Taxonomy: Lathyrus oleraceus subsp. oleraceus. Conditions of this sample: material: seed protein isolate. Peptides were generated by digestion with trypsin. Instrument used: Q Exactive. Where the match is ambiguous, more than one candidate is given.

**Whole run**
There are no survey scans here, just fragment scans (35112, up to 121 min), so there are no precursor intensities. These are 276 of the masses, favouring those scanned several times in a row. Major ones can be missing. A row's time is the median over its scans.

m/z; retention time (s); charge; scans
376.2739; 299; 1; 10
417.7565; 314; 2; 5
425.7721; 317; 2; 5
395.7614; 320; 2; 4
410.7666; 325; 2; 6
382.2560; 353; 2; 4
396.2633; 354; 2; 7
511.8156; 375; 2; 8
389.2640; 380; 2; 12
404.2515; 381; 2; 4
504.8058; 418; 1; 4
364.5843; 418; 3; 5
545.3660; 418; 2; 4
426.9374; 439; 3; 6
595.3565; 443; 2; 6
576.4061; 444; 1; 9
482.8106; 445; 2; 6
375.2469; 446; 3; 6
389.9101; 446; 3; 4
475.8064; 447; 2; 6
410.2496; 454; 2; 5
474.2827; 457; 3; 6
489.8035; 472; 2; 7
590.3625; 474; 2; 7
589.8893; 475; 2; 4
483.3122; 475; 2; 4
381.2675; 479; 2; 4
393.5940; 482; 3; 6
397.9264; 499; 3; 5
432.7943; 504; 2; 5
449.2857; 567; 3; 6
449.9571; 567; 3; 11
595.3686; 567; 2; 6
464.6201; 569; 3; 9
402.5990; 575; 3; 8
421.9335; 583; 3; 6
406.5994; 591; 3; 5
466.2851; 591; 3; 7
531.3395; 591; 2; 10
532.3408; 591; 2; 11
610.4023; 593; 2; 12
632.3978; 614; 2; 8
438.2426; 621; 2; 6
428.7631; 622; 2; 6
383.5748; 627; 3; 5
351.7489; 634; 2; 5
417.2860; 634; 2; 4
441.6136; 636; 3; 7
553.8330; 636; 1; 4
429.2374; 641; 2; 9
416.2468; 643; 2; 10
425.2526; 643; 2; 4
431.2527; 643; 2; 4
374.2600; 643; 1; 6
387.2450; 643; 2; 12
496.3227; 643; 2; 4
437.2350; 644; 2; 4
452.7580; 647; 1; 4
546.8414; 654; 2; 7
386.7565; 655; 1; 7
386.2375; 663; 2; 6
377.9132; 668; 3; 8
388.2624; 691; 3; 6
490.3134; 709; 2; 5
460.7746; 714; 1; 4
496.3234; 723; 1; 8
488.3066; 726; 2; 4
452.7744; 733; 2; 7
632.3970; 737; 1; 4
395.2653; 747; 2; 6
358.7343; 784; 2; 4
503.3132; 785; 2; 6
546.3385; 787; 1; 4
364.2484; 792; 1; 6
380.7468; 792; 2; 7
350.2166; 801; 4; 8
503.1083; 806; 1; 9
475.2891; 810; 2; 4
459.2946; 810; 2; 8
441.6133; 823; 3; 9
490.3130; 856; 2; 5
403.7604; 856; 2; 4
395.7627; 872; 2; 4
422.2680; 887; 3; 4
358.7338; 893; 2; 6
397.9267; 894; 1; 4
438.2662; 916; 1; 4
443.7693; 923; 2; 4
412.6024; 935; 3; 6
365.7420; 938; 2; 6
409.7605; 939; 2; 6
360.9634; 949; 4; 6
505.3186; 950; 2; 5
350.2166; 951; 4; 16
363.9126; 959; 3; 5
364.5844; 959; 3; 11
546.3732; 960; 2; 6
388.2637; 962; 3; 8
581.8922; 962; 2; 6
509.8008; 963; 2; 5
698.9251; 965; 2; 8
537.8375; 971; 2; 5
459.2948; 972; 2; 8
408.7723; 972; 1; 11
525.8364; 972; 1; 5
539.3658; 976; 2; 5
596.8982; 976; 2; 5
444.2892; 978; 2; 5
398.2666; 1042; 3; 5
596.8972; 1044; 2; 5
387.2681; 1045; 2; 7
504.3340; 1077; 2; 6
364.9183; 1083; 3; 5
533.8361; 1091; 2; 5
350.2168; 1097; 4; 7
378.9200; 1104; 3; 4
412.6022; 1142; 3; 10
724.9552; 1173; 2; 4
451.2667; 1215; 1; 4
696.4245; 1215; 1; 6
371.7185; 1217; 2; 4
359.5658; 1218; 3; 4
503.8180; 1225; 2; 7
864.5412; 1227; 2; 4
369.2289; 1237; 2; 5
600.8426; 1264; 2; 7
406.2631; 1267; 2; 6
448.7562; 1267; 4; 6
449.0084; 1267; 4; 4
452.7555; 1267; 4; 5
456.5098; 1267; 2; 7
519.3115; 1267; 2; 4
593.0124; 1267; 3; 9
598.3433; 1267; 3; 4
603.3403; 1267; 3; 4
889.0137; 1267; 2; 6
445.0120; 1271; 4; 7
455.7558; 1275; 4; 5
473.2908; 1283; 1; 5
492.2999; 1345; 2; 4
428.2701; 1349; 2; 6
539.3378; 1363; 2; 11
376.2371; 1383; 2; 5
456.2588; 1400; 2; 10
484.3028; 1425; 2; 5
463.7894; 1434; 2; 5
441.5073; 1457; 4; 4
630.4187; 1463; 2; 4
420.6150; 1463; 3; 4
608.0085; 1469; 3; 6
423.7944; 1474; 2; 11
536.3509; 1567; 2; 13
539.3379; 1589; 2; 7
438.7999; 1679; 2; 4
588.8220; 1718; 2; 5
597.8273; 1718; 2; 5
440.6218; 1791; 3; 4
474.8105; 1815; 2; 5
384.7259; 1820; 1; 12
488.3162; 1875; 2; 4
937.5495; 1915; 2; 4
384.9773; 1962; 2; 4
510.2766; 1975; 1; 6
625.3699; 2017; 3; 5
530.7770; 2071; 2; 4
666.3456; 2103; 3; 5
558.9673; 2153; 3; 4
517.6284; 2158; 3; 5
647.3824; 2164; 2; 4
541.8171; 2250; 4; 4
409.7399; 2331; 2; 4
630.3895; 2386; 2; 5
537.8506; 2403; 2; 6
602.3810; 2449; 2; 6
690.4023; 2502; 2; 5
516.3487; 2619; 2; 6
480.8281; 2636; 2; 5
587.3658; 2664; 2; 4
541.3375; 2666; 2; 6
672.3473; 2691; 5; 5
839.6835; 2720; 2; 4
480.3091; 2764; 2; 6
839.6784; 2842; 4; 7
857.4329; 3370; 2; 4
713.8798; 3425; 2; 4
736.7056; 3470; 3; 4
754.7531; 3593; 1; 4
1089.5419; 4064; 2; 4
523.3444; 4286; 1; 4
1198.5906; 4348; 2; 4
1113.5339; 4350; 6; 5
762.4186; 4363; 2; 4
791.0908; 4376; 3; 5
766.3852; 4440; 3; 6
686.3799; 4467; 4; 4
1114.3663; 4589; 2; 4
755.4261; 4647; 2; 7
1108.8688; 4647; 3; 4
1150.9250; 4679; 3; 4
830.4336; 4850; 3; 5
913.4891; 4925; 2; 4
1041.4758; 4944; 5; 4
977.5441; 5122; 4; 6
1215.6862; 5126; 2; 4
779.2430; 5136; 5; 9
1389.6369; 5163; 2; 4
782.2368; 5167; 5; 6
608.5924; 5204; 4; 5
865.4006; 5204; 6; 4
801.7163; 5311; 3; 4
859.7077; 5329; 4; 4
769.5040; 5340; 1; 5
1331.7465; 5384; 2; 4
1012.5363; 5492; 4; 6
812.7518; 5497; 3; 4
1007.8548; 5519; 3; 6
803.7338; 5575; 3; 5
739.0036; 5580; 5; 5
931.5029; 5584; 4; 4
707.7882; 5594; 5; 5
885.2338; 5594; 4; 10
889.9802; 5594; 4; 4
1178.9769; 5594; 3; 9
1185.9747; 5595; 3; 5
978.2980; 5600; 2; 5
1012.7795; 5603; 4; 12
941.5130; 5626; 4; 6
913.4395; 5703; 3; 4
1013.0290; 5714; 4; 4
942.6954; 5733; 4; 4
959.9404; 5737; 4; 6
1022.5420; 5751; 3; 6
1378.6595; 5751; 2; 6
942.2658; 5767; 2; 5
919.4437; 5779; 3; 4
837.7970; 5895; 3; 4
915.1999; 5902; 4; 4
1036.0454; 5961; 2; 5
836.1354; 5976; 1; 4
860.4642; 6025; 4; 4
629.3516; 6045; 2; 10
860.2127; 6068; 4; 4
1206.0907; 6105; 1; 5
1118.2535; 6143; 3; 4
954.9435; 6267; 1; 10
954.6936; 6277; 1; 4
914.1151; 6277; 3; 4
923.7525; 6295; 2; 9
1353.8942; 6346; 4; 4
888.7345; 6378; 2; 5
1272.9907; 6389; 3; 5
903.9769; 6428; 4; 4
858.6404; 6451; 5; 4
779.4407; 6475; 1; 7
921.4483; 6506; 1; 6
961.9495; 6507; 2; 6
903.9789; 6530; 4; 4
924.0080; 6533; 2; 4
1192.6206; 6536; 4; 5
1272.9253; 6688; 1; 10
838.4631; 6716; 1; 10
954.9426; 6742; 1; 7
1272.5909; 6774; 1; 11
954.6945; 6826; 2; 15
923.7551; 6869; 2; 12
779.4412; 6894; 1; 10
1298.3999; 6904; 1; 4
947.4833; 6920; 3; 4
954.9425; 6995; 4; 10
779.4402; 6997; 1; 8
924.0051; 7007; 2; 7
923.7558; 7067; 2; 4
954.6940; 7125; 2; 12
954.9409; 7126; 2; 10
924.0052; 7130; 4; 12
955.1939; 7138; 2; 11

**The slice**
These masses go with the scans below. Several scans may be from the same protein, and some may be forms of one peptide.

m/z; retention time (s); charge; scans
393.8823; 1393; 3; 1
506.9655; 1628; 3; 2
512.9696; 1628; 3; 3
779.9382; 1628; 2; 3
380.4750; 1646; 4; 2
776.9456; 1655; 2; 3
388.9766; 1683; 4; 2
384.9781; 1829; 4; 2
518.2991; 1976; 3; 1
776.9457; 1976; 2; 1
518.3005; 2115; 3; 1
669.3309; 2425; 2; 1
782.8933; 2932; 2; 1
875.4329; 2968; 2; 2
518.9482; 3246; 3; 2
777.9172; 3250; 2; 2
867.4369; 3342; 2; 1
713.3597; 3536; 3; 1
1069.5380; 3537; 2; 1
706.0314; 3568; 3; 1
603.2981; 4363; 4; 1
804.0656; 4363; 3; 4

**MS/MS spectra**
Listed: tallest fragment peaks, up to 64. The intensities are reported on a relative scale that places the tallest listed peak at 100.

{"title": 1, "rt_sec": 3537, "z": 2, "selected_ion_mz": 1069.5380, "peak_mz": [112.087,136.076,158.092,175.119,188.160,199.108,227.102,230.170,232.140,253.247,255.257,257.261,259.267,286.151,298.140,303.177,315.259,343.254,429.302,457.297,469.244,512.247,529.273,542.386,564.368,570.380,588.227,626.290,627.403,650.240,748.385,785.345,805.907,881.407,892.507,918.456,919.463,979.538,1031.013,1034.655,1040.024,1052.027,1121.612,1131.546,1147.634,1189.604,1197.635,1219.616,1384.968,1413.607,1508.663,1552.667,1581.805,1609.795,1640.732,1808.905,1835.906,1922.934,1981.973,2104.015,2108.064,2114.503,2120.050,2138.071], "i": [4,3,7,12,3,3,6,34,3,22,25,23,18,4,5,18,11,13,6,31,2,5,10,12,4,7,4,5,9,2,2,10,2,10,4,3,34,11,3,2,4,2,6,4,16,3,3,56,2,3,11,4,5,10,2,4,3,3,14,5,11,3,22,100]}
Assignments: 175.119 y1 +R, 232.140 y2 +G, 303.177 y3 +A, 529.273 y5 +PE, 919.463 y8 +IYN, 343.254 b1 +(tmt)-L, 457.297 b2 +N, 570.380 b3 +I, 627.403 b4 +G, 1219.616 b10, 1609.795 b13 +IYN, 1835.906 b15 +PE, 158.092 y1-NH3, 286.151 y3-NH3, 512.247 y5-NH3, 626.290 y6-NH3, 315.259 a1, 429.302 a2, 542.386 a3, 1581.805 a13, 2138.071 prec, 298.140 PEA internal, 112.087 imm. R-NH3, 136.076 imm. Y, 230.170 intact tag
Call: (tmt)-LNIGPSSSPDIYNPEAGR, carrying a sodium ion in place of a proton (+21.982 Da) at an undetermined site
ID confidence: fairly high
From: Legumin A (LEGA, P02857) (or a close relative)

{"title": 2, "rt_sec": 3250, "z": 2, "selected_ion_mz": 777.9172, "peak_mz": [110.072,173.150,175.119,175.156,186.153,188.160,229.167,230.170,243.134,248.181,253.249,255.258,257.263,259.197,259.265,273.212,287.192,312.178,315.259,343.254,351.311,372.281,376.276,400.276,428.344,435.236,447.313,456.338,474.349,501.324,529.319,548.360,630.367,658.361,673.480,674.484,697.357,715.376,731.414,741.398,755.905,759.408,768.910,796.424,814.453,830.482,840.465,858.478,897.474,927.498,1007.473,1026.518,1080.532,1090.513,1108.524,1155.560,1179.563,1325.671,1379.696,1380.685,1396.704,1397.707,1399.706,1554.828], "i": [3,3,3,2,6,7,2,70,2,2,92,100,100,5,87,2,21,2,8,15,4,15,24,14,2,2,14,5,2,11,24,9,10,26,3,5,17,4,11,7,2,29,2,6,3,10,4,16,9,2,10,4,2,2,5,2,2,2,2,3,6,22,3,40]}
Assignments: 376.276 y1 +K[+229.1629], 447.313 y2 +A, 548.360 y3 +T, 697.357 y4 +C[+45.9877], 796.424 y5 +V, 897.474 y6 +T, 1026.518 y7 +E, 1155.560 y8 +E, 287.192 b1 +[+229.1629]-G, 400.276 b2 +L, 529.319 b3 +E, 658.361 b4 +E, 759.408 b5 +T, 858.478 b6 +V, 1007.473 b7 +C[+45.9877], 1108.524 b8 +T, 1179.563 b9 +A, 741.398 b5-H2O, 840.465 b6-H2O, 1090.513 b8-H2O, 259.197 a1, 372.281 a2, 501.324 a3, 630.367 a4, 731.414 a5, 830.482 a6, 1080.532 a8, 768.910 prec-H2O^2, 1554.828 prec, 230.170 intact tag
Call: [+229.1629]-GLEETVC[+45.9877]TAK[+229.1629]
ID confidence: fairly high
From: Legumin A (LEGA, P02857) (or a close relative)

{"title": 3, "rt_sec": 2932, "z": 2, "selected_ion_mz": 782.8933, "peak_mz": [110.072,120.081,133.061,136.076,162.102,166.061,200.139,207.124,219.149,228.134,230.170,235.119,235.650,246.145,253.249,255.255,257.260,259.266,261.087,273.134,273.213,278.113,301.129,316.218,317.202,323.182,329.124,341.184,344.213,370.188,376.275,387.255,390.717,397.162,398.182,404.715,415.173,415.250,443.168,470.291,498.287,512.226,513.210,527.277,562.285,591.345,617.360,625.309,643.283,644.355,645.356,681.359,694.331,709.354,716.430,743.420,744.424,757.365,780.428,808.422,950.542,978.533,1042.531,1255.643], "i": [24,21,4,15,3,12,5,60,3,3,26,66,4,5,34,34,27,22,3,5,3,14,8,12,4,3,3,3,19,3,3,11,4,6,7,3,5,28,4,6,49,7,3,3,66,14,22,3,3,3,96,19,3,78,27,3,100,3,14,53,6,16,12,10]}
Assignments: 133.061 y1 +N, 246.145 y2 +L, 757.365 y6, 344.213 b1 +(tmt)-N, 415.250 b2 +A, 562.285 b3 +M(ox), 709.354 b4 +F, 808.422 b5 +V, 1042.531 b7 +PH, 228.134 y2-H2O, 643.283 y5-NH3, 498.287 b3-CH4SO, 645.356 b4-CH4SO, 744.424 b5-CH4SO, 978.533 b7-CH4SO, 1255.643 b9-CH4SO, 316.218 a1, 387.255 a2, 681.359 a4, 780.428 a5, 398.182 PHY internal, 415.173 HYN internal, 512.226 PHYN internal, 625.309 PHYNL internal, 110.072 imm. H, 120.081 imm. F, 136.076 imm. Y, 230.170 intact tag
Call: (tmt)-NAM(ox)FVPHYNLN
ID confidence: high
From: Legumin A (LEGA, P02857) (or a close relative)

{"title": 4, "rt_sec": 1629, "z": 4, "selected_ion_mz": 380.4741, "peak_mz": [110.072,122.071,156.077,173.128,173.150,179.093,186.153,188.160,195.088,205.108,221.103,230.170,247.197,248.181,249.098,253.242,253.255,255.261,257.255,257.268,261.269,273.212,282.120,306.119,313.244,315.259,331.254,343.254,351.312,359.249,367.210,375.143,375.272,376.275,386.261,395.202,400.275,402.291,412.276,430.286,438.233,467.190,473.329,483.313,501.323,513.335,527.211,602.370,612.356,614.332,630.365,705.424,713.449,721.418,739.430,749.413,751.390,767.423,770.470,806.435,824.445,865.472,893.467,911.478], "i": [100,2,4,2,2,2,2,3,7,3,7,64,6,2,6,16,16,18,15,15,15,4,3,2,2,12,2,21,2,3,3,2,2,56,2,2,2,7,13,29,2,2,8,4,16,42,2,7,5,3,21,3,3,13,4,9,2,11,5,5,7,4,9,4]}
Assignments: none
Call: not identified

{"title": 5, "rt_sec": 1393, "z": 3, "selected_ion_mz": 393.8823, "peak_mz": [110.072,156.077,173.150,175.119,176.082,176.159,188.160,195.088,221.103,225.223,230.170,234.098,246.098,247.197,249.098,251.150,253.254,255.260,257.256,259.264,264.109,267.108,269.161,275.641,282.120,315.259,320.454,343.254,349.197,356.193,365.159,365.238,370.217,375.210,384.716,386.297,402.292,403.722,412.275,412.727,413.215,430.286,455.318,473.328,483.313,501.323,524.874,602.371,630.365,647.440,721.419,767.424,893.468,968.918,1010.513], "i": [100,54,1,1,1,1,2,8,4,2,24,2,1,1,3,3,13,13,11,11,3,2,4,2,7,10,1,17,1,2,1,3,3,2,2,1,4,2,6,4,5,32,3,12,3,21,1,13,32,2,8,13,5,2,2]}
Assignments: 156.077 y1 +H, 269.161 y2 +L, 356.193 y3 +S, 413.215 y4 +G, 275.641 y5^2 +H, 343.254 b1 +(tmt)-L, 430.286 b2 +S, 501.323 b3 +A, 630.365 b4 +E, 767.424 b5 +H, 412.727 b6^2 +G, 251.150 y2-H2O, 412.275 b2-H2O, 483.313 b3-H2O, 375.210 b5-H2O^2, 403.722 b6-H2O^2, 893.468 b7-H2O, 315.259 a1, 402.292 a2, 473.328 a3, 602.371 a4, 195.088 HG internal, 249.098 EH-H2O internal, 264.109 HGS-H2O internal, 267.108 EH internal, 282.120 HGS internal, 110.072 imm. H, 230.170 intact tag
Call: (tmt)-LSAEHGSLH
ID confidence: high
From: Legumin A (LEGA, P02857) (or a close relative)

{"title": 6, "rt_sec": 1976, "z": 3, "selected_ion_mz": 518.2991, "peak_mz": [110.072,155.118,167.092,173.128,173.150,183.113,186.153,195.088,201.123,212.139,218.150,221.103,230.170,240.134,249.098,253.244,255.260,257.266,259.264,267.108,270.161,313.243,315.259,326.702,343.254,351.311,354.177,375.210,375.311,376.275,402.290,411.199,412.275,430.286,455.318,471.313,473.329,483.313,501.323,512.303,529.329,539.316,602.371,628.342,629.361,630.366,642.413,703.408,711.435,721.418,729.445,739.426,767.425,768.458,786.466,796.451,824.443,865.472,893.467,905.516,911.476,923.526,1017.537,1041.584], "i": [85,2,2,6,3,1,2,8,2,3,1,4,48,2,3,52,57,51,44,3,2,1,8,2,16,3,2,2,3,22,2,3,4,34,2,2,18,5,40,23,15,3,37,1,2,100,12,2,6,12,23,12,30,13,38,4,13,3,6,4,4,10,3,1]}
Compared with scan 5, this peptide measures about 373.25 Da heavier. The peaks in common include that scan's b1, b2, b3, b4 and b5. Moved by the same mass: scan 5's y1 to 529.329 (y2 here), y2 to 642.413 (y3 here), y3 to 729.445 (y4 here), y4 to 786.466 (y5 here).
Assignments: 376.275 y1 +K(tmt), 529.329 y2 +H(ox), 642.413 y3 +L, 729.445 y4 +S, 786.466 y5 +G, 923.526 y6 +H, 343.254 b1 +(tmt)-L, 430.286 b2 +S, 501.323 b3 +A, 630.366 b4 +E, 767.425 b5 +H, 824.443 b6 +G, 911.476 b7 +S, 711.435 y4-H2O, 768.458 y5-H2O, 905.516 y6-H2O, 412.275 b2-H2O, 483.313 b3-H2O, 375.210 b5-H2O^2, 893.467 b7-H2O, 315.259 a1, 402.290 a2, 473.329 a3, 602.371 a4, 739.426 a5, 796.451 a6, 167.092 HG-CO internal, 173.128 SL-CO internal, 183.113 SL-H2O internal, 195.088 HG internal, 201.123 SL internal, 249.098 EH-H2O internal, 267.108 EH internal, 354.177 SLH(ox) internal, 411.199 GSLH(ox) internal, 110.072 imm. H, 230.170 intact tag
Call: (tmt)-LSAEHGSLH(ox)K(tmt)
ID confidence: fairly high
From: Legumin A (LEGA, P02857) (or a close relative)

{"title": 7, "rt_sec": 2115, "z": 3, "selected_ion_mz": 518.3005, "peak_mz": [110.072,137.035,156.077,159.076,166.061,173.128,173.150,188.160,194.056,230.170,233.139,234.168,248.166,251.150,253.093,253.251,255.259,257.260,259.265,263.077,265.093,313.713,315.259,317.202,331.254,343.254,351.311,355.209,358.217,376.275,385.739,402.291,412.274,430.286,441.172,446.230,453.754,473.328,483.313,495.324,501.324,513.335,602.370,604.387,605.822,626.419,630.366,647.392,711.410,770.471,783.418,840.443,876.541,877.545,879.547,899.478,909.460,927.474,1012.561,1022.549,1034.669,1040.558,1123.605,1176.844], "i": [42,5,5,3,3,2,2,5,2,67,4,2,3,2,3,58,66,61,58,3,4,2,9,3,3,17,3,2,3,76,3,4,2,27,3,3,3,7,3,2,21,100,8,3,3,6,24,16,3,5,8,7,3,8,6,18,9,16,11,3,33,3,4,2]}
Same precursor as scan 6, but 2 min later. A modification may sit on another residue here, which would move the fragments between the two sites. Recurring here: scan 6's b1, b2, b3, b4 and y1.
Assignments: 376.275 y1 +K(tmt), 513.335 y2 +H, 626.419 y3 +L, 313.713 y3^2, 770.471 y5 +GS, 385.739 y5^2, 1123.605 y8 +AEH(ox), 605.822 y9^2 +S, 343.254 b1 +(tmt)-L, 430.286 b2 +S, 501.324 b3 +A, 630.366 b4 +E, 783.418 b5 +H(ox), 840.443 b6 +G, 927.474 b7 +S, 1040.558 b8 +L, 495.324 y2-H2O, 453.754 y6-NH3^2, 412.274 b2-H2O, 483.313 b3-H2O, 909.460 b7-H2O, 1022.549 b8-H2O, 315.259 a1, 402.291 a2, 473.328 a3, 602.370 a4, 899.478 a7, 1012.561 a8, 159.076 SA internal, 251.150 LH internal, 441.172 SAEH(ox) internal, 110.072 imm. H, 230.170 intact tag
Call: (tmt)-LSAEH(ox)GSLHK(tmt)
ID confidence: fairly high
From: Legumin A (LEGA, P02857) (or a close relative)

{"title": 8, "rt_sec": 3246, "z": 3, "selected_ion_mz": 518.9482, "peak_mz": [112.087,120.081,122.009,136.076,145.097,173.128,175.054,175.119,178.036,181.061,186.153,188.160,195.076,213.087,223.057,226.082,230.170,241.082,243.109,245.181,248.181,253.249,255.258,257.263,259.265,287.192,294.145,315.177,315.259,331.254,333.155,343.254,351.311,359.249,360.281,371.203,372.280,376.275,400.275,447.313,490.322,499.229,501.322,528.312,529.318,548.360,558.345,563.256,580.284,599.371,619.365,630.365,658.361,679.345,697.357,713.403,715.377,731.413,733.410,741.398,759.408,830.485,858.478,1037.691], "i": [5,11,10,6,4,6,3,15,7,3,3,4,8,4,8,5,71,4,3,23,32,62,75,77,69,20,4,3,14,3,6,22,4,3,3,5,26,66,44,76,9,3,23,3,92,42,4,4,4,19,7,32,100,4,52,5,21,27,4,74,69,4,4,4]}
Same neutral mass as scan 2, at another charge and at about the same time. Shared peaks include scan 2's b3, b4, b5, b6, y1, y2, y3 and y4.
Assignments: 376.275 y1 +K[+229.1629], 447.313 y2 +A, 548.360 y3 +T, 697.357 y4 +C[+45.9877], 287.192 b1 +[+229.1629]-G, 400.275 b2 +L, 529.318 b3 +E, 658.361 b4 +E, 759.408 b5 +T, 858.478 b6 +V, 359.249 y1-NH3, 679.345 y4-H2O, 741.398 b5-H2O, 372.280 a2, 501.322 a3, 630.365 a4, 731.413 a5, 830.485 a6, 230.170 intact tag
Call: [+229.1629]-GLEETVC[+45.9877]TAK[+229.1629]
ID confidence: fairly high
From: Legumin A (LEGA, P02857) (or a close relative)

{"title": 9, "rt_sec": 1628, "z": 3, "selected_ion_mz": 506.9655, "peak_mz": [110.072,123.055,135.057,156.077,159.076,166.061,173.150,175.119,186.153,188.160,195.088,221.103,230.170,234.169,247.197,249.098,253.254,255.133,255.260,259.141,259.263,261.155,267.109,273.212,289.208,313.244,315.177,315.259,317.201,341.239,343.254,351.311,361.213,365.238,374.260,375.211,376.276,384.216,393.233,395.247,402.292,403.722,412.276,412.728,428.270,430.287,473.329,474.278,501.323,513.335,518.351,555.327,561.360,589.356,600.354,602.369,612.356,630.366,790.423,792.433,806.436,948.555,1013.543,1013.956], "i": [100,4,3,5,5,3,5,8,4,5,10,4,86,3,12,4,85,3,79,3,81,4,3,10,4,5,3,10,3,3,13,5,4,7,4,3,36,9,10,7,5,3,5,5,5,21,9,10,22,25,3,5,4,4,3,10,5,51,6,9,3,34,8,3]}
Assignments: none
Call: unidentified

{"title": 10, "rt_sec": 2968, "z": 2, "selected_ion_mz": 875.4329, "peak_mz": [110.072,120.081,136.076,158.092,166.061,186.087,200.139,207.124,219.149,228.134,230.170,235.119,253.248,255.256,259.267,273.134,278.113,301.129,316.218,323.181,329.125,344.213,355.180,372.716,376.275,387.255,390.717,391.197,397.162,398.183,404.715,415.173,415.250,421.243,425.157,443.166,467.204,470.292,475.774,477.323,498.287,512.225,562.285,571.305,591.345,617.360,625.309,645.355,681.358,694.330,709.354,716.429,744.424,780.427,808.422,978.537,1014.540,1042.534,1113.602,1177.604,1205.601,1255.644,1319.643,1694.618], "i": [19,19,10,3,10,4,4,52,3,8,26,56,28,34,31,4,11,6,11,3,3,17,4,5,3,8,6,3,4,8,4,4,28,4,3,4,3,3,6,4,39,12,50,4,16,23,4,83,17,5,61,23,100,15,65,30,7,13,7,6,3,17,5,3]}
Compared with scan 3, the neutral mass is about 185.08 Da heavier. Recurring here: that scan's b1, b2, b3, b4, b5 and b7.
Assignments: 344.213 b1 +(tmt)-N, 415.250 b2 +A, 562.285 b3 +M(ox), 709.354 b4 +F, 808.422 b5 +V, 1042.534 b7 +PH, 1205.601 b8 +Y, 1319.643 b9 +N, 186.087 y2-H2O, 498.287 b3-CH4SO, 645.355 b4-CH4SO, 744.424 b5-CH4SO, 978.537 b7-CH4SO, 1255.644 b9-CH4SO, 316.218 a1, 387.255 a2, 681.358 a4, 780.427 a5, 1014.540 a7, 1177.604 a8, 391.197 YNL internal, 398.183 PHY internal, 415.173 HYN internal, 512.225 PHYN internal, 625.309 PHYNL internal, 110.072 imm. H, 120.081 imm. F, 136.076 imm. Y, 230.170 intact tag
Call: (tmt)-NAM(ox)FVPHYNLNAN
ID confidence: high
From: Legumin A (LEGA, P02857) (or a close relative)

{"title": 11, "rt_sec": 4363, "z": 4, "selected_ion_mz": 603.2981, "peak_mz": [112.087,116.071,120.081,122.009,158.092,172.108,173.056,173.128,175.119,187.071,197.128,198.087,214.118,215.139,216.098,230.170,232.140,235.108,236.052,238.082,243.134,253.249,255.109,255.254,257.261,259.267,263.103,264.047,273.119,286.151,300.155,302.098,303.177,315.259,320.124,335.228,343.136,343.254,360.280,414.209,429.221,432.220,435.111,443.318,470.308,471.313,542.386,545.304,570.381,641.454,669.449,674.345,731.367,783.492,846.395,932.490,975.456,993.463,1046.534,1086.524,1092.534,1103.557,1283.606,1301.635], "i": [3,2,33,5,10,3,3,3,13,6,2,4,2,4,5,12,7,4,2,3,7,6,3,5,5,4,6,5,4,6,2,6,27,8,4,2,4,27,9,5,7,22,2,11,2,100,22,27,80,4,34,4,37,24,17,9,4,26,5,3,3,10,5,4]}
Assignments: 175.119 y1 +R, 232.140 y2 +G, 303.177 y3 +A, 432.220 y4 +E, 545.304 y5 +L, 674.345 y6 +E, 731.367 y7 +G, 846.395 y8 +D, 993.463 y9 +F, 1092.534 y10 +V, 343.254 b1 +[+229.1629]-L, 471.313 b2 +Q, 570.381 b3 +V, 669.449 b4 +V, 783.492 b5 +N, 932.490 b6 +C[+45.9877], 1046.534 b7 +N, 1103.557 b8 +G, 158.092 y1-NH3, 286.151 y3-NH3, 414.209 y4-H2O, 975.456 y9-H2O, 1086.524 b8-NH3, 315.259 a1, 443.318 a2, 542.386 a3, 641.454 a4, 173.056 DG internal, 187.071 GE internal, 198.087 NT-H2O internal, 214.118 VN internal, 215.139 EL-CO internal, 216.098 NT internal, 235.108 FD-CO internal, 236.052 NC[+45.9877]-CO internal, 243.134 EL internal, 255.109 GNT-H2O internal, 263.103 FD internal, 264.047 NC[+45.9877] internal, 273.119 GNT internal, 300.155 GEL internal, 302.098 DGE internal, 320.124 FDG internal, 435.111 NC[+45.9877]NG internal, 112.087 imm. R-NH3, 120.081 imm. F, 230.170 intact tag
Call: [+229.1629]-LQVVNC[+45.9877]NGNTVFDGELEAGR
ID confidence: fairly high
From: Legumin A (LEGA, P02857) (or a close relative)

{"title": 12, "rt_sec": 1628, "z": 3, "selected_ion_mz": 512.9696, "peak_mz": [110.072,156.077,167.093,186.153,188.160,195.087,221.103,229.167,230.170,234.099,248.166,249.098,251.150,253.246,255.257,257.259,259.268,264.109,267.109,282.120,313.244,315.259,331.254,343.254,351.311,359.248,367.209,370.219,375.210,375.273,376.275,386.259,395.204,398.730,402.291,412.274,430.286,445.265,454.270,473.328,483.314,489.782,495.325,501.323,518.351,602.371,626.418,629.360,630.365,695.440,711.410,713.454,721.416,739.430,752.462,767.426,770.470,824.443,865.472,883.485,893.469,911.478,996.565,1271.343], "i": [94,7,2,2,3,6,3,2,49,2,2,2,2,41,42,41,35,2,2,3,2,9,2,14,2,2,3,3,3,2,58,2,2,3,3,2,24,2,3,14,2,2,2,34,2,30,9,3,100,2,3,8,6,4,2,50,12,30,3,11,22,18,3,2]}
Compared with scan 6, the neutral mass is about 15.99 Da lighter. The peaks in common include that scan's b1, b2, b3, b4, b5, b6, b7 and y1. Shifted by that mass: that scan's y3 to 626.418, y4 to 713.454, y5 to 770.470.
Assignments: 376.275 y1 +K(tmt), 626.418 y3 +LH, 713.454 y4 +S, 770.470 y5 +G, 454.270 y6^2 +H, 343.254 b1 +(tmt)-L, 430.286 b2 +S, 501.323 b3 +A, 630.365 b4 +E, 767.426 b5 +H, 824.443 b6 +G, 911.478 b7 +S, 359.248 y1-NH3, 495.325 y2-H2O, 695.440 y4-H2O, 752.462 y5-H2O, 445.265 y6-H2O^2, 412.274 b2-H2O, 483.314 b3-H2O, 375.210 b5-H2O^2, 893.469 b7-H2O, 315.259 a1, 402.291 a2, 473.328 a3, 602.371 a4, 739.430 a5, 883.485 a7, 167.093 HG-CO internal, 195.087 HG internal, 249.098 EH-H2O internal, 251.150 LH internal, 264.109 HGS-H2O internal, 267.109 EH internal, 282.120 HGS internal, 395.204 HGSL internal, 110.072 imm. H, 230.170 intact tag
Call: (tmt)-LSAEHGSLHK(tmt)
ID confidence: high
From: Legumin A (LEGA, P02857) (or a close relative)

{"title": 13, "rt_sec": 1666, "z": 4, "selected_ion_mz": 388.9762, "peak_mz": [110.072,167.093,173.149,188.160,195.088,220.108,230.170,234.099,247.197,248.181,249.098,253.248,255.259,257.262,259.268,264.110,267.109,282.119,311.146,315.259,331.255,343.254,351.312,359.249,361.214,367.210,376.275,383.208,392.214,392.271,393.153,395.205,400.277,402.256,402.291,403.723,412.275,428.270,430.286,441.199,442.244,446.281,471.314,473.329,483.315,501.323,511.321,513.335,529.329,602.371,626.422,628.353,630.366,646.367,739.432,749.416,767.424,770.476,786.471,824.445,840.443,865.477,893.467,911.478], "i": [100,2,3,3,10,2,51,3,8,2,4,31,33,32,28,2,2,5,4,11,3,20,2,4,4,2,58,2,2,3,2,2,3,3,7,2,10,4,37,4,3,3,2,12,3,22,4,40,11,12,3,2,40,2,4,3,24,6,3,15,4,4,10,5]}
The same neutral mass as scan 6, at another charge, but 5 min earlier. The peaks in common include scan 6's b3, b4, b5, b6, b7, y1, y2 and y5.
Assignments: 376.275 y1 +K(tmt), 529.329 y2 +H(ox), 786.471 y5 +GSL, 343.254 b1 +(tmt)-L, 430.286 b2 +S, 501.323 b3 +A, 630.366 b4 +E, 767.424 b5 +H, 824.445 b6 +G, 911.478 b7 +S, 359.249 y1-NH3, 511.321 y2-H2O, 412.275 b2-H2O, 483.315 b3-H2O, 749.416 b5-H2O, 403.723 b6-H2O^2, 893.467 b7-H2O, 315.259 a1, 402.291 a2, 473.329 a3, 602.371 a4, 739.432 a5, 167.093 HG-CO internal, 195.088 HG internal, 249.098 EH-H2O internal, 264.110 HGS-H2O internal, 267.109 EH internal, 282.119 HGS internal, 395.205 HGSL internal, 110.072 imm. H, 230.170 intact tag
Call: (tmt)-LSAEHGSLH(ox)K(tmt)
ID confidence: medium
Also possible: (tmt)-LSAEH(ox)GSLHK(tmt) (very low)
From: Legumin A (LEGA, P02857) (or a close relative), if the peptide is right

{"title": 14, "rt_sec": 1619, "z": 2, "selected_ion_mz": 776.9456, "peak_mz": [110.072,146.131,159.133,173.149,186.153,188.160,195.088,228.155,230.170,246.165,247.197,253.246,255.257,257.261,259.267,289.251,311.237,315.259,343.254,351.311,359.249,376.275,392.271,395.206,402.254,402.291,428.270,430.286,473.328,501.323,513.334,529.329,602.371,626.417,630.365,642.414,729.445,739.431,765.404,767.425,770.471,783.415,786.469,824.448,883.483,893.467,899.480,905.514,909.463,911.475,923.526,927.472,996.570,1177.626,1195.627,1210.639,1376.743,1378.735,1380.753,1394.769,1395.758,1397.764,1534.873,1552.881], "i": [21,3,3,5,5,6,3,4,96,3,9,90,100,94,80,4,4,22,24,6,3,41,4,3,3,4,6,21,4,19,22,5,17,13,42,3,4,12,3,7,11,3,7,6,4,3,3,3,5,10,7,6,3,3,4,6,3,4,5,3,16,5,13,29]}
Assignments: none
Call: no peptide assigned

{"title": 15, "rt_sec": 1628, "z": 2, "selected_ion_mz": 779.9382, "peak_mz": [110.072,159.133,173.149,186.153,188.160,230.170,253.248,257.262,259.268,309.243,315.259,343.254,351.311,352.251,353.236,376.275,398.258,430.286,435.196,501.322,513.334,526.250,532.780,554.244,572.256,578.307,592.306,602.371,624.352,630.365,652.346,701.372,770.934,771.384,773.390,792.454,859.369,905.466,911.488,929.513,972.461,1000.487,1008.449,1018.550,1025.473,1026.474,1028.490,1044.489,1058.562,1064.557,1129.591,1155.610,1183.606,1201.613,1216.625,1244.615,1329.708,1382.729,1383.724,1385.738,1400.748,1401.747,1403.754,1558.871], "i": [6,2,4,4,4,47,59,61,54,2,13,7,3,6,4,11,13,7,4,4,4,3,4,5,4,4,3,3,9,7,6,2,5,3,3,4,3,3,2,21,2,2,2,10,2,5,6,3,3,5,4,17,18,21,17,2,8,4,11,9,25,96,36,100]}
Assignments: none
Call: not identified

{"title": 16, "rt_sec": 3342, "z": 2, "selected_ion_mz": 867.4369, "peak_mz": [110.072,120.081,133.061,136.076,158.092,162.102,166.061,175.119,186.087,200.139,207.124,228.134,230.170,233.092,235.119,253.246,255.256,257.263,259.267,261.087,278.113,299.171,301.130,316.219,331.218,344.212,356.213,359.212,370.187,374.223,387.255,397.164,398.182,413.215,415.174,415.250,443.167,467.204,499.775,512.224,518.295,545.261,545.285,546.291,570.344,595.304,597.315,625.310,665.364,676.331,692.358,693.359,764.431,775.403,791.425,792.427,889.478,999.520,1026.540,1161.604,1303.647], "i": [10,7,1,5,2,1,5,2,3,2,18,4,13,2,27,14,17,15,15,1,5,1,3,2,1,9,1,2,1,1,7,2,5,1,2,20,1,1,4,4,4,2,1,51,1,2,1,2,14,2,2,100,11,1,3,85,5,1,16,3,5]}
Relative to scan 10, the neutral mass is about 15.99 Da lighter. Recurring here: scan 10's b1 and b2. Shifted by that mass: scan 10's b3 to 546.291, b4 to 693.359, b5 to 792.427, b7 to 1026.540, b9 to 1303.647.
Assignments: 133.061 y1 +N, 344.212 b1 +(tmt)-N, 415.250 b2 +A, 546.291 b3 +M, 693.359 b4 +F, 792.427 b5 +V, 889.478 b6 +P, 1026.540 b7 +H, 595.304 b8^2 +Y, 1303.647 b9 +N, 186.087 y2-H2O, 413.215 y4-H2O, 676.331 b4-NH3, 775.403 b5-NH3, 316.219 a1, 387.255 a2, 518.295 a3, 665.364 a4, 764.431 a5, 200.139 NL-CO internal, 207.124 PH-CO internal, 228.134 NL internal, 235.119 PH internal, 278.113 YN internal, 299.171 LNA internal, 301.130 HY internal, 398.182 PHY internal, 415.174 HYN internal, 512.224 PHYN internal, 625.310 PHYNL internal, 110.072 imm. H, 120.081 imm. F, 136.076 imm. Y, 230.170 intact tag
Call: (tmt)-NAMFVPHYNLNAN
ID confidence: high
From: Legumin A (LEGA, P02857) (or a close relative)

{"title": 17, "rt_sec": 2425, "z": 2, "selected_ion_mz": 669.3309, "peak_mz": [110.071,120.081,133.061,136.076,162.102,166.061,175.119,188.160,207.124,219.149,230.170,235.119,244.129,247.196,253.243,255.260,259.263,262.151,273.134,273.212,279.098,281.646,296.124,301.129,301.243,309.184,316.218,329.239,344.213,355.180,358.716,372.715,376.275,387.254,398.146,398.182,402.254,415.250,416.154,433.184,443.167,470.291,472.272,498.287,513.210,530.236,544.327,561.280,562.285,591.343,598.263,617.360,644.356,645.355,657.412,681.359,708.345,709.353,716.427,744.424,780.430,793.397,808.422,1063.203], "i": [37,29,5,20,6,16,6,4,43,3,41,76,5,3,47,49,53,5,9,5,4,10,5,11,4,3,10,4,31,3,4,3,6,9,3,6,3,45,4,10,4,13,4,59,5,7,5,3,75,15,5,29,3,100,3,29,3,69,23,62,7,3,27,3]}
Compared with scan 3, the neutral mass is about 227.12 Da lighter. The peaks in common include that scan's b1, b2, b3, b4, b5 and y1. Shifted by that mass: scan 3's y6 to 530.236 (y4 here).
Assignments: 133.061 y1 +N, 296.124 y2 +Y, 433.184 y3 +H, 530.236 y4 +P, 344.213 b1 +(tmt)-N, 415.250 b2 +A, 562.285 b3 +M(ox), 709.353 b4 +F, 808.422 b5 +V, 279.098 y2-NH3, 416.154 y3-NH3, 513.210 y4-NH3, 498.287 b3-CH4SO, 645.355 b4-CH4SO, 744.424 b5-CH4SO, 316.218 a1, 387.254 a2, 681.359 a4, 780.430 a5, 398.182 PHY internal, 110.071 imm. H, 120.081 imm. F, 136.076 imm. Y, 230.170 intact tag
Call: (tmt)-NAM(ox)FVPHYN
ID confidence: high
From: Legumin A (LEGA, P02857) (or a close relative)

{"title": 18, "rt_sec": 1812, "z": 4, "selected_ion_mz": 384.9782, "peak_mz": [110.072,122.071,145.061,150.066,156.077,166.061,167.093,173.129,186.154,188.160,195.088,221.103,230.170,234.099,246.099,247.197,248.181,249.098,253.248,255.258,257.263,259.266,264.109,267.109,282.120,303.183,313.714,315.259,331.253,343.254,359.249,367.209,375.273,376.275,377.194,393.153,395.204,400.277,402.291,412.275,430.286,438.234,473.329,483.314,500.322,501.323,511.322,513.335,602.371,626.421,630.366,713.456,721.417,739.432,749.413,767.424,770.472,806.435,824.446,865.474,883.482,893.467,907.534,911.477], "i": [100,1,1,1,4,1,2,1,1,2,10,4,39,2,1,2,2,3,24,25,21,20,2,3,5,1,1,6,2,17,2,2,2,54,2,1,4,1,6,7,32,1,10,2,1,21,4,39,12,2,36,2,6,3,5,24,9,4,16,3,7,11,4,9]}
The same neutral mass as scan 12, in a different charge state, but 3 min later. Recurring here: scan 12's b4, b5, b6, b7, y1, y3, y4 and y5.
Assignments: 376.275 y1 +K(tmt), 513.335 y2 +H, 626.421 y3 +L, 313.714 y3^2, 713.456 y4 +S, 770.472 y5 +G, 907.534 y6 +H, 303.183 y6^3, 343.254 b1 +(tmt)-L, 430.286 b2 +S, 501.323 b3 +A, 630.366 b4 +E, 767.424 b5 +H, 824.446 b6 +G, 911.477 b7 +S, 359.249 y1-NH3, 412.275 b2-H2O, 483.314 b3-H2O, 749.413 b5-H2O, 806.435 b6-H2O, 893.467 b7-H2O, 315.259 a1, 402.291 a2, 473.329 a3, 602.371 a4, 739.432 a5, 883.482 a7, 145.061 GS internal, 167.093 HG-CO internal, 195.088 HG internal, 249.098 EH-H2O internal, 264.109 HGS-H2O internal, 267.109 EH internal, 282.120 HGS internal, 395.204 HGSL internal, 110.072 imm. H, 230.170 intact tag
Call: (tmt)-LSAEHGSLHK(tmt)
ID confidence: high
From: Legumin A (LEGA, P02857) (or a close relative)

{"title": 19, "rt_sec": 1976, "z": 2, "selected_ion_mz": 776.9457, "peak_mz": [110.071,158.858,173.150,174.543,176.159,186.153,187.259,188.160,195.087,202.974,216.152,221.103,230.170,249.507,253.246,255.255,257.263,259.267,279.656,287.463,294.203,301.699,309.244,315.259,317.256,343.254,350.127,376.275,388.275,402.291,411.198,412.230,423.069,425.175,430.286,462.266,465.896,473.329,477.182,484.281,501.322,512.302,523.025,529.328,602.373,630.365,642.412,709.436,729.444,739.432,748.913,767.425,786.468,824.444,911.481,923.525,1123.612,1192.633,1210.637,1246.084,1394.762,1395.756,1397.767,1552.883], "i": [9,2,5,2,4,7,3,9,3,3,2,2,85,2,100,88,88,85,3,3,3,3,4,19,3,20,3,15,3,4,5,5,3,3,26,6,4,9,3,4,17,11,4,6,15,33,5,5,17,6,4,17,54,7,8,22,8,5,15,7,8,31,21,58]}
Same neutral mass as scan 6, in a different charge state and at about the same time. The peaks in common include that scan's b6, b7, y1, y2, y3, y4, y5 and y6.
Assignments: 376.275 y1 +K(tmt), 529.328 y2 +H(ox), 642.412 y3 +L, 729.444 y4 +S, 786.468 y5 +G, 923.525 y6 +H, 462.266 y6^2, 1123.612 y8 +AE, 1210.637 y9 +S, 343.254 b1 +(tmt)-L, 430.286 b2 +S, 501.322 b3 +A, 630.365 b4 +E, 767.425 b5 +H, 824.444 b6 +G, 911.481 b7 +S, 512.302 y2-NH3, 1192.633 y9-H2O, 315.259 a1, 402.291 a2, 473.329 a3, 602.373 a4, 739.432 a5, 1552.883 prec, 411.198 GSLH(ox) internal, 425.175 SAEH internal, 110.071 imm. H, 230.170 intact tag
Call: (tmt)-LSAEHGSLH(ox)K(tmt)
ID confidence: fairly high
From: Legumin A (LEGA, P02857) (or a close relative)

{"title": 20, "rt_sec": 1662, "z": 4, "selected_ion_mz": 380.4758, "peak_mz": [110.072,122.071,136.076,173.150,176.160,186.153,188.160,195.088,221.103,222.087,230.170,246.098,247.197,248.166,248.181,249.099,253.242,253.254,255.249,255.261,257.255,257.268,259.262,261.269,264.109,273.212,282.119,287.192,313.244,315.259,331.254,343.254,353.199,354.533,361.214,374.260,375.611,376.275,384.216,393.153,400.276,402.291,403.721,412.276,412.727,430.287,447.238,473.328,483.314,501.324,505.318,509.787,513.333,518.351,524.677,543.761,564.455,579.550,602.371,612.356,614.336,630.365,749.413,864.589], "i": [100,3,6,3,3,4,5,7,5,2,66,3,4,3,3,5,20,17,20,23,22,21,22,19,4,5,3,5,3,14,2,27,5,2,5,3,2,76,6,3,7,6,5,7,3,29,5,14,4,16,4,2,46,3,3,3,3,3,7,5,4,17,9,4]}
Assignments: none
Call: no peptide assigned

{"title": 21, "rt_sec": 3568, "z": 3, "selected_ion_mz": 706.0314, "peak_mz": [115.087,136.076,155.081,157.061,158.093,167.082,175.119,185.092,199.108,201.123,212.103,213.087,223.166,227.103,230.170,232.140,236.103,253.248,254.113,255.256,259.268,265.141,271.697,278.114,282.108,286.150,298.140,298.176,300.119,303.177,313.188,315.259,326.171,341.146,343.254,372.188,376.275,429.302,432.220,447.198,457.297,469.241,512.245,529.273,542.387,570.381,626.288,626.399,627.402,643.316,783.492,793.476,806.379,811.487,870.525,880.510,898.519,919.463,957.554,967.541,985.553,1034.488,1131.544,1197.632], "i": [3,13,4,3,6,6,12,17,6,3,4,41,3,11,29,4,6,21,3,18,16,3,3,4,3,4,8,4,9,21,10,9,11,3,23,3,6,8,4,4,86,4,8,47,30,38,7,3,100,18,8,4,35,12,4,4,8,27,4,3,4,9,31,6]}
Compared with scan 1, this peptide measures about 21.99 Da lighter. Recurring here: that scan's b2, b3, b4, y1, y2, y3, y5 and y8. Moved by the same mass: that scan's b10 to 1197.632.
Assignments: 175.119 y1 +R, 232.140 y2 +G, 303.177 y3 +A, 432.220 y4 +E, 529.273 y5 +P, 265.141 y5^2, 643.316 y6 +N, 806.379 y7 +Y, 919.463 y8 +I, 1034.488 y9 +D, 1131.544 y10 +P, 343.254 b1 +(tmt)-L, 457.297 b2 +N, 570.381 b3 +I, 627.402 b4 +G, 811.487 b6 +PS, 898.519 b7 +S, 985.553 b8 +S, 1197.632 b10 +PD, 158.093 y1-NH3, 286.150 y3-NH3, 512.245 y5-NH3, 626.288 y6-NH3, 793.476 b6-H2O, 880.510 b7-H2O, 967.541 b8-H2O, 315.259 a1, 429.302 a2, 542.387 a3, 783.492 a6, 870.525 a7, 957.554 a8, 155.081 GP internal, 167.082 PS-H2O internal, 185.092 PS internal, 199.108 PE-CO internal, 212.103 NP internal, 213.087 PD internal, 227.103 PE internal, 278.114 YN internal, 282.108 SPD-H2O internal, 298.140 PEA internal, 300.119 SPD internal, 326.171 PDI internal, 341.146 NPE internal, 136.076 imm. Y, 230.170 intact tag
Call: (tmt)-LNIGPSSSPDIYNPEAGR
ID confidence: high
From: Legumin A (LEGA, P02857) (or a close relative)

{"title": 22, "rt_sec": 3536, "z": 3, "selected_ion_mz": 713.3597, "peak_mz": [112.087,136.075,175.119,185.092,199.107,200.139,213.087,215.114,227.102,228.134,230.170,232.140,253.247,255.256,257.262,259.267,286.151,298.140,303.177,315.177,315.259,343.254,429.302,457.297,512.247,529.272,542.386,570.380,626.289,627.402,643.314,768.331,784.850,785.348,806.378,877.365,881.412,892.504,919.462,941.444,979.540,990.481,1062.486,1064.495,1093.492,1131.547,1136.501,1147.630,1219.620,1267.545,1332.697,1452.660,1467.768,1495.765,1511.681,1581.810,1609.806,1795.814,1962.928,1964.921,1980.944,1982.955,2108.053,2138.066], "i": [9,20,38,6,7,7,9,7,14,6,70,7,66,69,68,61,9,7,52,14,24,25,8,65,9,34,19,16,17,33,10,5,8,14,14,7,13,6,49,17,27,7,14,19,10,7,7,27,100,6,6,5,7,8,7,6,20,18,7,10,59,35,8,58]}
The same neutral mass as scan 1, at another charge and at about the same time. The peaks in common include scan 1's b4, b10, b13, y1, y2, y3, y5 and y8.
Assignments: 175.119 y1 +R, 232.140 y2 +G, 303.177 y3 +A, 529.272 y5 +PE, 643.314 y6 +N, 806.378 y7 +Y, 919.462 y8 +I, 1511.681 y14, 784.850 y15^2 +G, 1795.814 y17 +NI, 343.254 b1 +(tmt)-L, 457.297 b2 +N, 570.380 b3 +I, 627.402 b4 +G, 1219.620 b10, 1332.697 b11 +I, 1495.765 b12 +Y, 1609.806 b13 +N, 215.114 y2-NH3, 286.151 y3-NH3, 512.247 y5-NH3, 626.289 y6-NH3, 1136.501 y10-NH3, 315.259 a1, 429.302 a2, 542.386 a3, 1467.768 a12, 1581.810 a13, 2138.066 prec, 185.092 PS internal, 199.107 PE-CO internal, 200.139 NI-CO internal, 227.102 PE internal, 228.134 NI internal, 298.140 PEA internal, 112.087 imm. R-NH3, 136.075 imm. Y, 230.170 intact tag, 785.348 y15^2 isotope
Call: (tmt)-LNIGPSSSPDIYNPEAGR with a sodium ion in place of a proton (+21.982 Da); the site is not settled
ID confidence: fairly high
From: Legumin A (LEGA, P02857) (or a close relative)

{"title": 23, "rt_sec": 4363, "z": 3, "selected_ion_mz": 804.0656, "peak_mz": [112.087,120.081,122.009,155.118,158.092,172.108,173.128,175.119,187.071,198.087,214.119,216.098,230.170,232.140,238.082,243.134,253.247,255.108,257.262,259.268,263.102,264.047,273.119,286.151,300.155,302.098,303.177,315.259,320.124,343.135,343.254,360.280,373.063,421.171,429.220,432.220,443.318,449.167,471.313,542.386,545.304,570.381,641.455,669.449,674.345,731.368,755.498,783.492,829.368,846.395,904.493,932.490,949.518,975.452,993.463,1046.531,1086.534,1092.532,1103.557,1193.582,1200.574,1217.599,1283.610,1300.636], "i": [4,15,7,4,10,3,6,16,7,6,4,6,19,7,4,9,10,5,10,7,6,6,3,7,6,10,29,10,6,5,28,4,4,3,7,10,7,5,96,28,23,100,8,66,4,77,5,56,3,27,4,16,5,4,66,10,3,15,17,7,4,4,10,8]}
The same neutral mass as scan 11, at another charge and at about the same time. Shared peaks include scan 11's y3, y4, y5, y6, y7, y8, y9 and y10.
Assignments: 175.119 y1 +R, 232.140 y2 +G, 303.177 y3 +A, 432.220 y4 +E, 545.304 y5 +L, 674.345 y6 +E, 731.368 y7 +G, 846.395 y8 +D, 993.463 y9 +F, 1092.532 y10 +V, 1193.582 y11 +T, 343.254 b1 +[+229.1629]-L, 471.313 b2 +Q, 570.381 b3 +V, 669.449 b4 +V, 783.492 b5 +N, 932.490 b6 +C[+45.9877], 1046.531 b7 +N, 1103.557 b8 +G, 1217.599 b9 +N, 158.092 y1-NH3, 286.151 y3-NH3, 829.368 y8-NH3, 975.452 y9-H2O, 1086.534 b8-NH3, 1200.574 b9-NH3, 1300.636 b10-H2O, 315.259 a1, 443.318 a2, 542.386 a3, 641.455 a4, 755.498 a5, 904.493 a6, 187.071 GE internal, 198.087 NT-H2O internal, 214.119 VN internal, 216.098 NT internal, 243.134 EL internal, 255.108 GNT-H2O internal, 263.102 FD internal, 264.047 NC[+45.9877] internal, 273.119 GNT internal, 300.155 GEL internal, 302.098 DGE internal, 320.124 FDG internal, 449.167 FDGE internal, 112.087 imm. R-NH3, 120.081 imm. F, 230.170 intact tag
Call: [+229.1629]-LQVVNC[+45.9877]NGNTVFDGELEAGR
ID confidence: fairly high
From: Legumin A (LEGA, P02857) (or a close relative)

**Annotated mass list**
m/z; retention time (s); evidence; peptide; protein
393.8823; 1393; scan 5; (tmt)-LSAEHGSLH; LEGA (or a close relative)
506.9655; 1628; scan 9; not assigned; -
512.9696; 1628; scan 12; (tmt)-LSAEHGSLHK(tmt); LEGA (or a close relative)
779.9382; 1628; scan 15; not assigned; -
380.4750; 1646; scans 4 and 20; not assigned; -
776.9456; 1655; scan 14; not assigned; -
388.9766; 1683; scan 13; (tmt)-LSAEHGSLH(ox)K(tmt) (uncertain); LEGA (or a close relative), if the peptide is right
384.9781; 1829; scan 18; (tmt)-LSAEHGSLHK(tmt); LEGA (or a close relative)
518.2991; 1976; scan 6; (tmt)-LSAEHGSLH(ox)K(tmt); LEGA (or a close relative)
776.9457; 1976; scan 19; (tmt)-LSAEHGSLH(ox)K(tmt); LEGA (or a close relative)
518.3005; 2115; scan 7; (tmt)-LSAEH(ox)GSLHK(tmt); LEGA (or a close relative)
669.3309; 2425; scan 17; (tmt)-NAM(ox)FVPHYN; LEGA (or a close relative)
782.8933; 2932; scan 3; (tmt)-NAM(ox)FVPHYNLN; LEGA (or a close relative)
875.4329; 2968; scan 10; (tmt)-NAM(ox)FVPHYNLNAN; LEGA (or a close relative)
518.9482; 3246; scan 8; [+229.1629]-GLEETVC[+45.9877]TAK[+229.1629]; LEGA (or a close relative)
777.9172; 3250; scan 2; [+229.1629]-GLEETVC[+45.9877]TAK[+229.1629]; LEGA (or a close relative)
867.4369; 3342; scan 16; (tmt)-NAMFVPHYNLNAN; LEGA (or a close relative)
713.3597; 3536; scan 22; (tmt)-LNIGPSSSPDIYNPEAGR plus a sodium ion in place of a proton (+21.982 Da), site not determined; LEGA (or a close relative)
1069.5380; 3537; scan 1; (tmt)-LNIGPSSSPDIYNPEAGR plus a sodium ion in place of a proton (+21.982 Da), site not determined; LEGA (or a close relative)
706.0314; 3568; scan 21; (tmt)-LNIGPSSSPDIYNPEAGR; LEGA (or a close relative)
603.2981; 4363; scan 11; [+229.1629]-LQVVNC[+45.9877]NGNTVFDGELEAGR; LEGA (or a close relative)
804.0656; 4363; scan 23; [+229.1629]-LQVVNC[+45.9877]NGNTVFDGELEAGR; LEGA (or a close relative)

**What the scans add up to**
- Scans 1, 2, 3, 5, 6, 7, 8, 10, 11, 12, 16, 17, 18, 19, 21, 22 and 23: 8 peptides of Legumin A (LEGA, P02857). These scans cover residues 333-342, 345-362, 379-401 and 413-432 of its 517 residues. Each could also come from a close relative. Scan 13 may belong here too.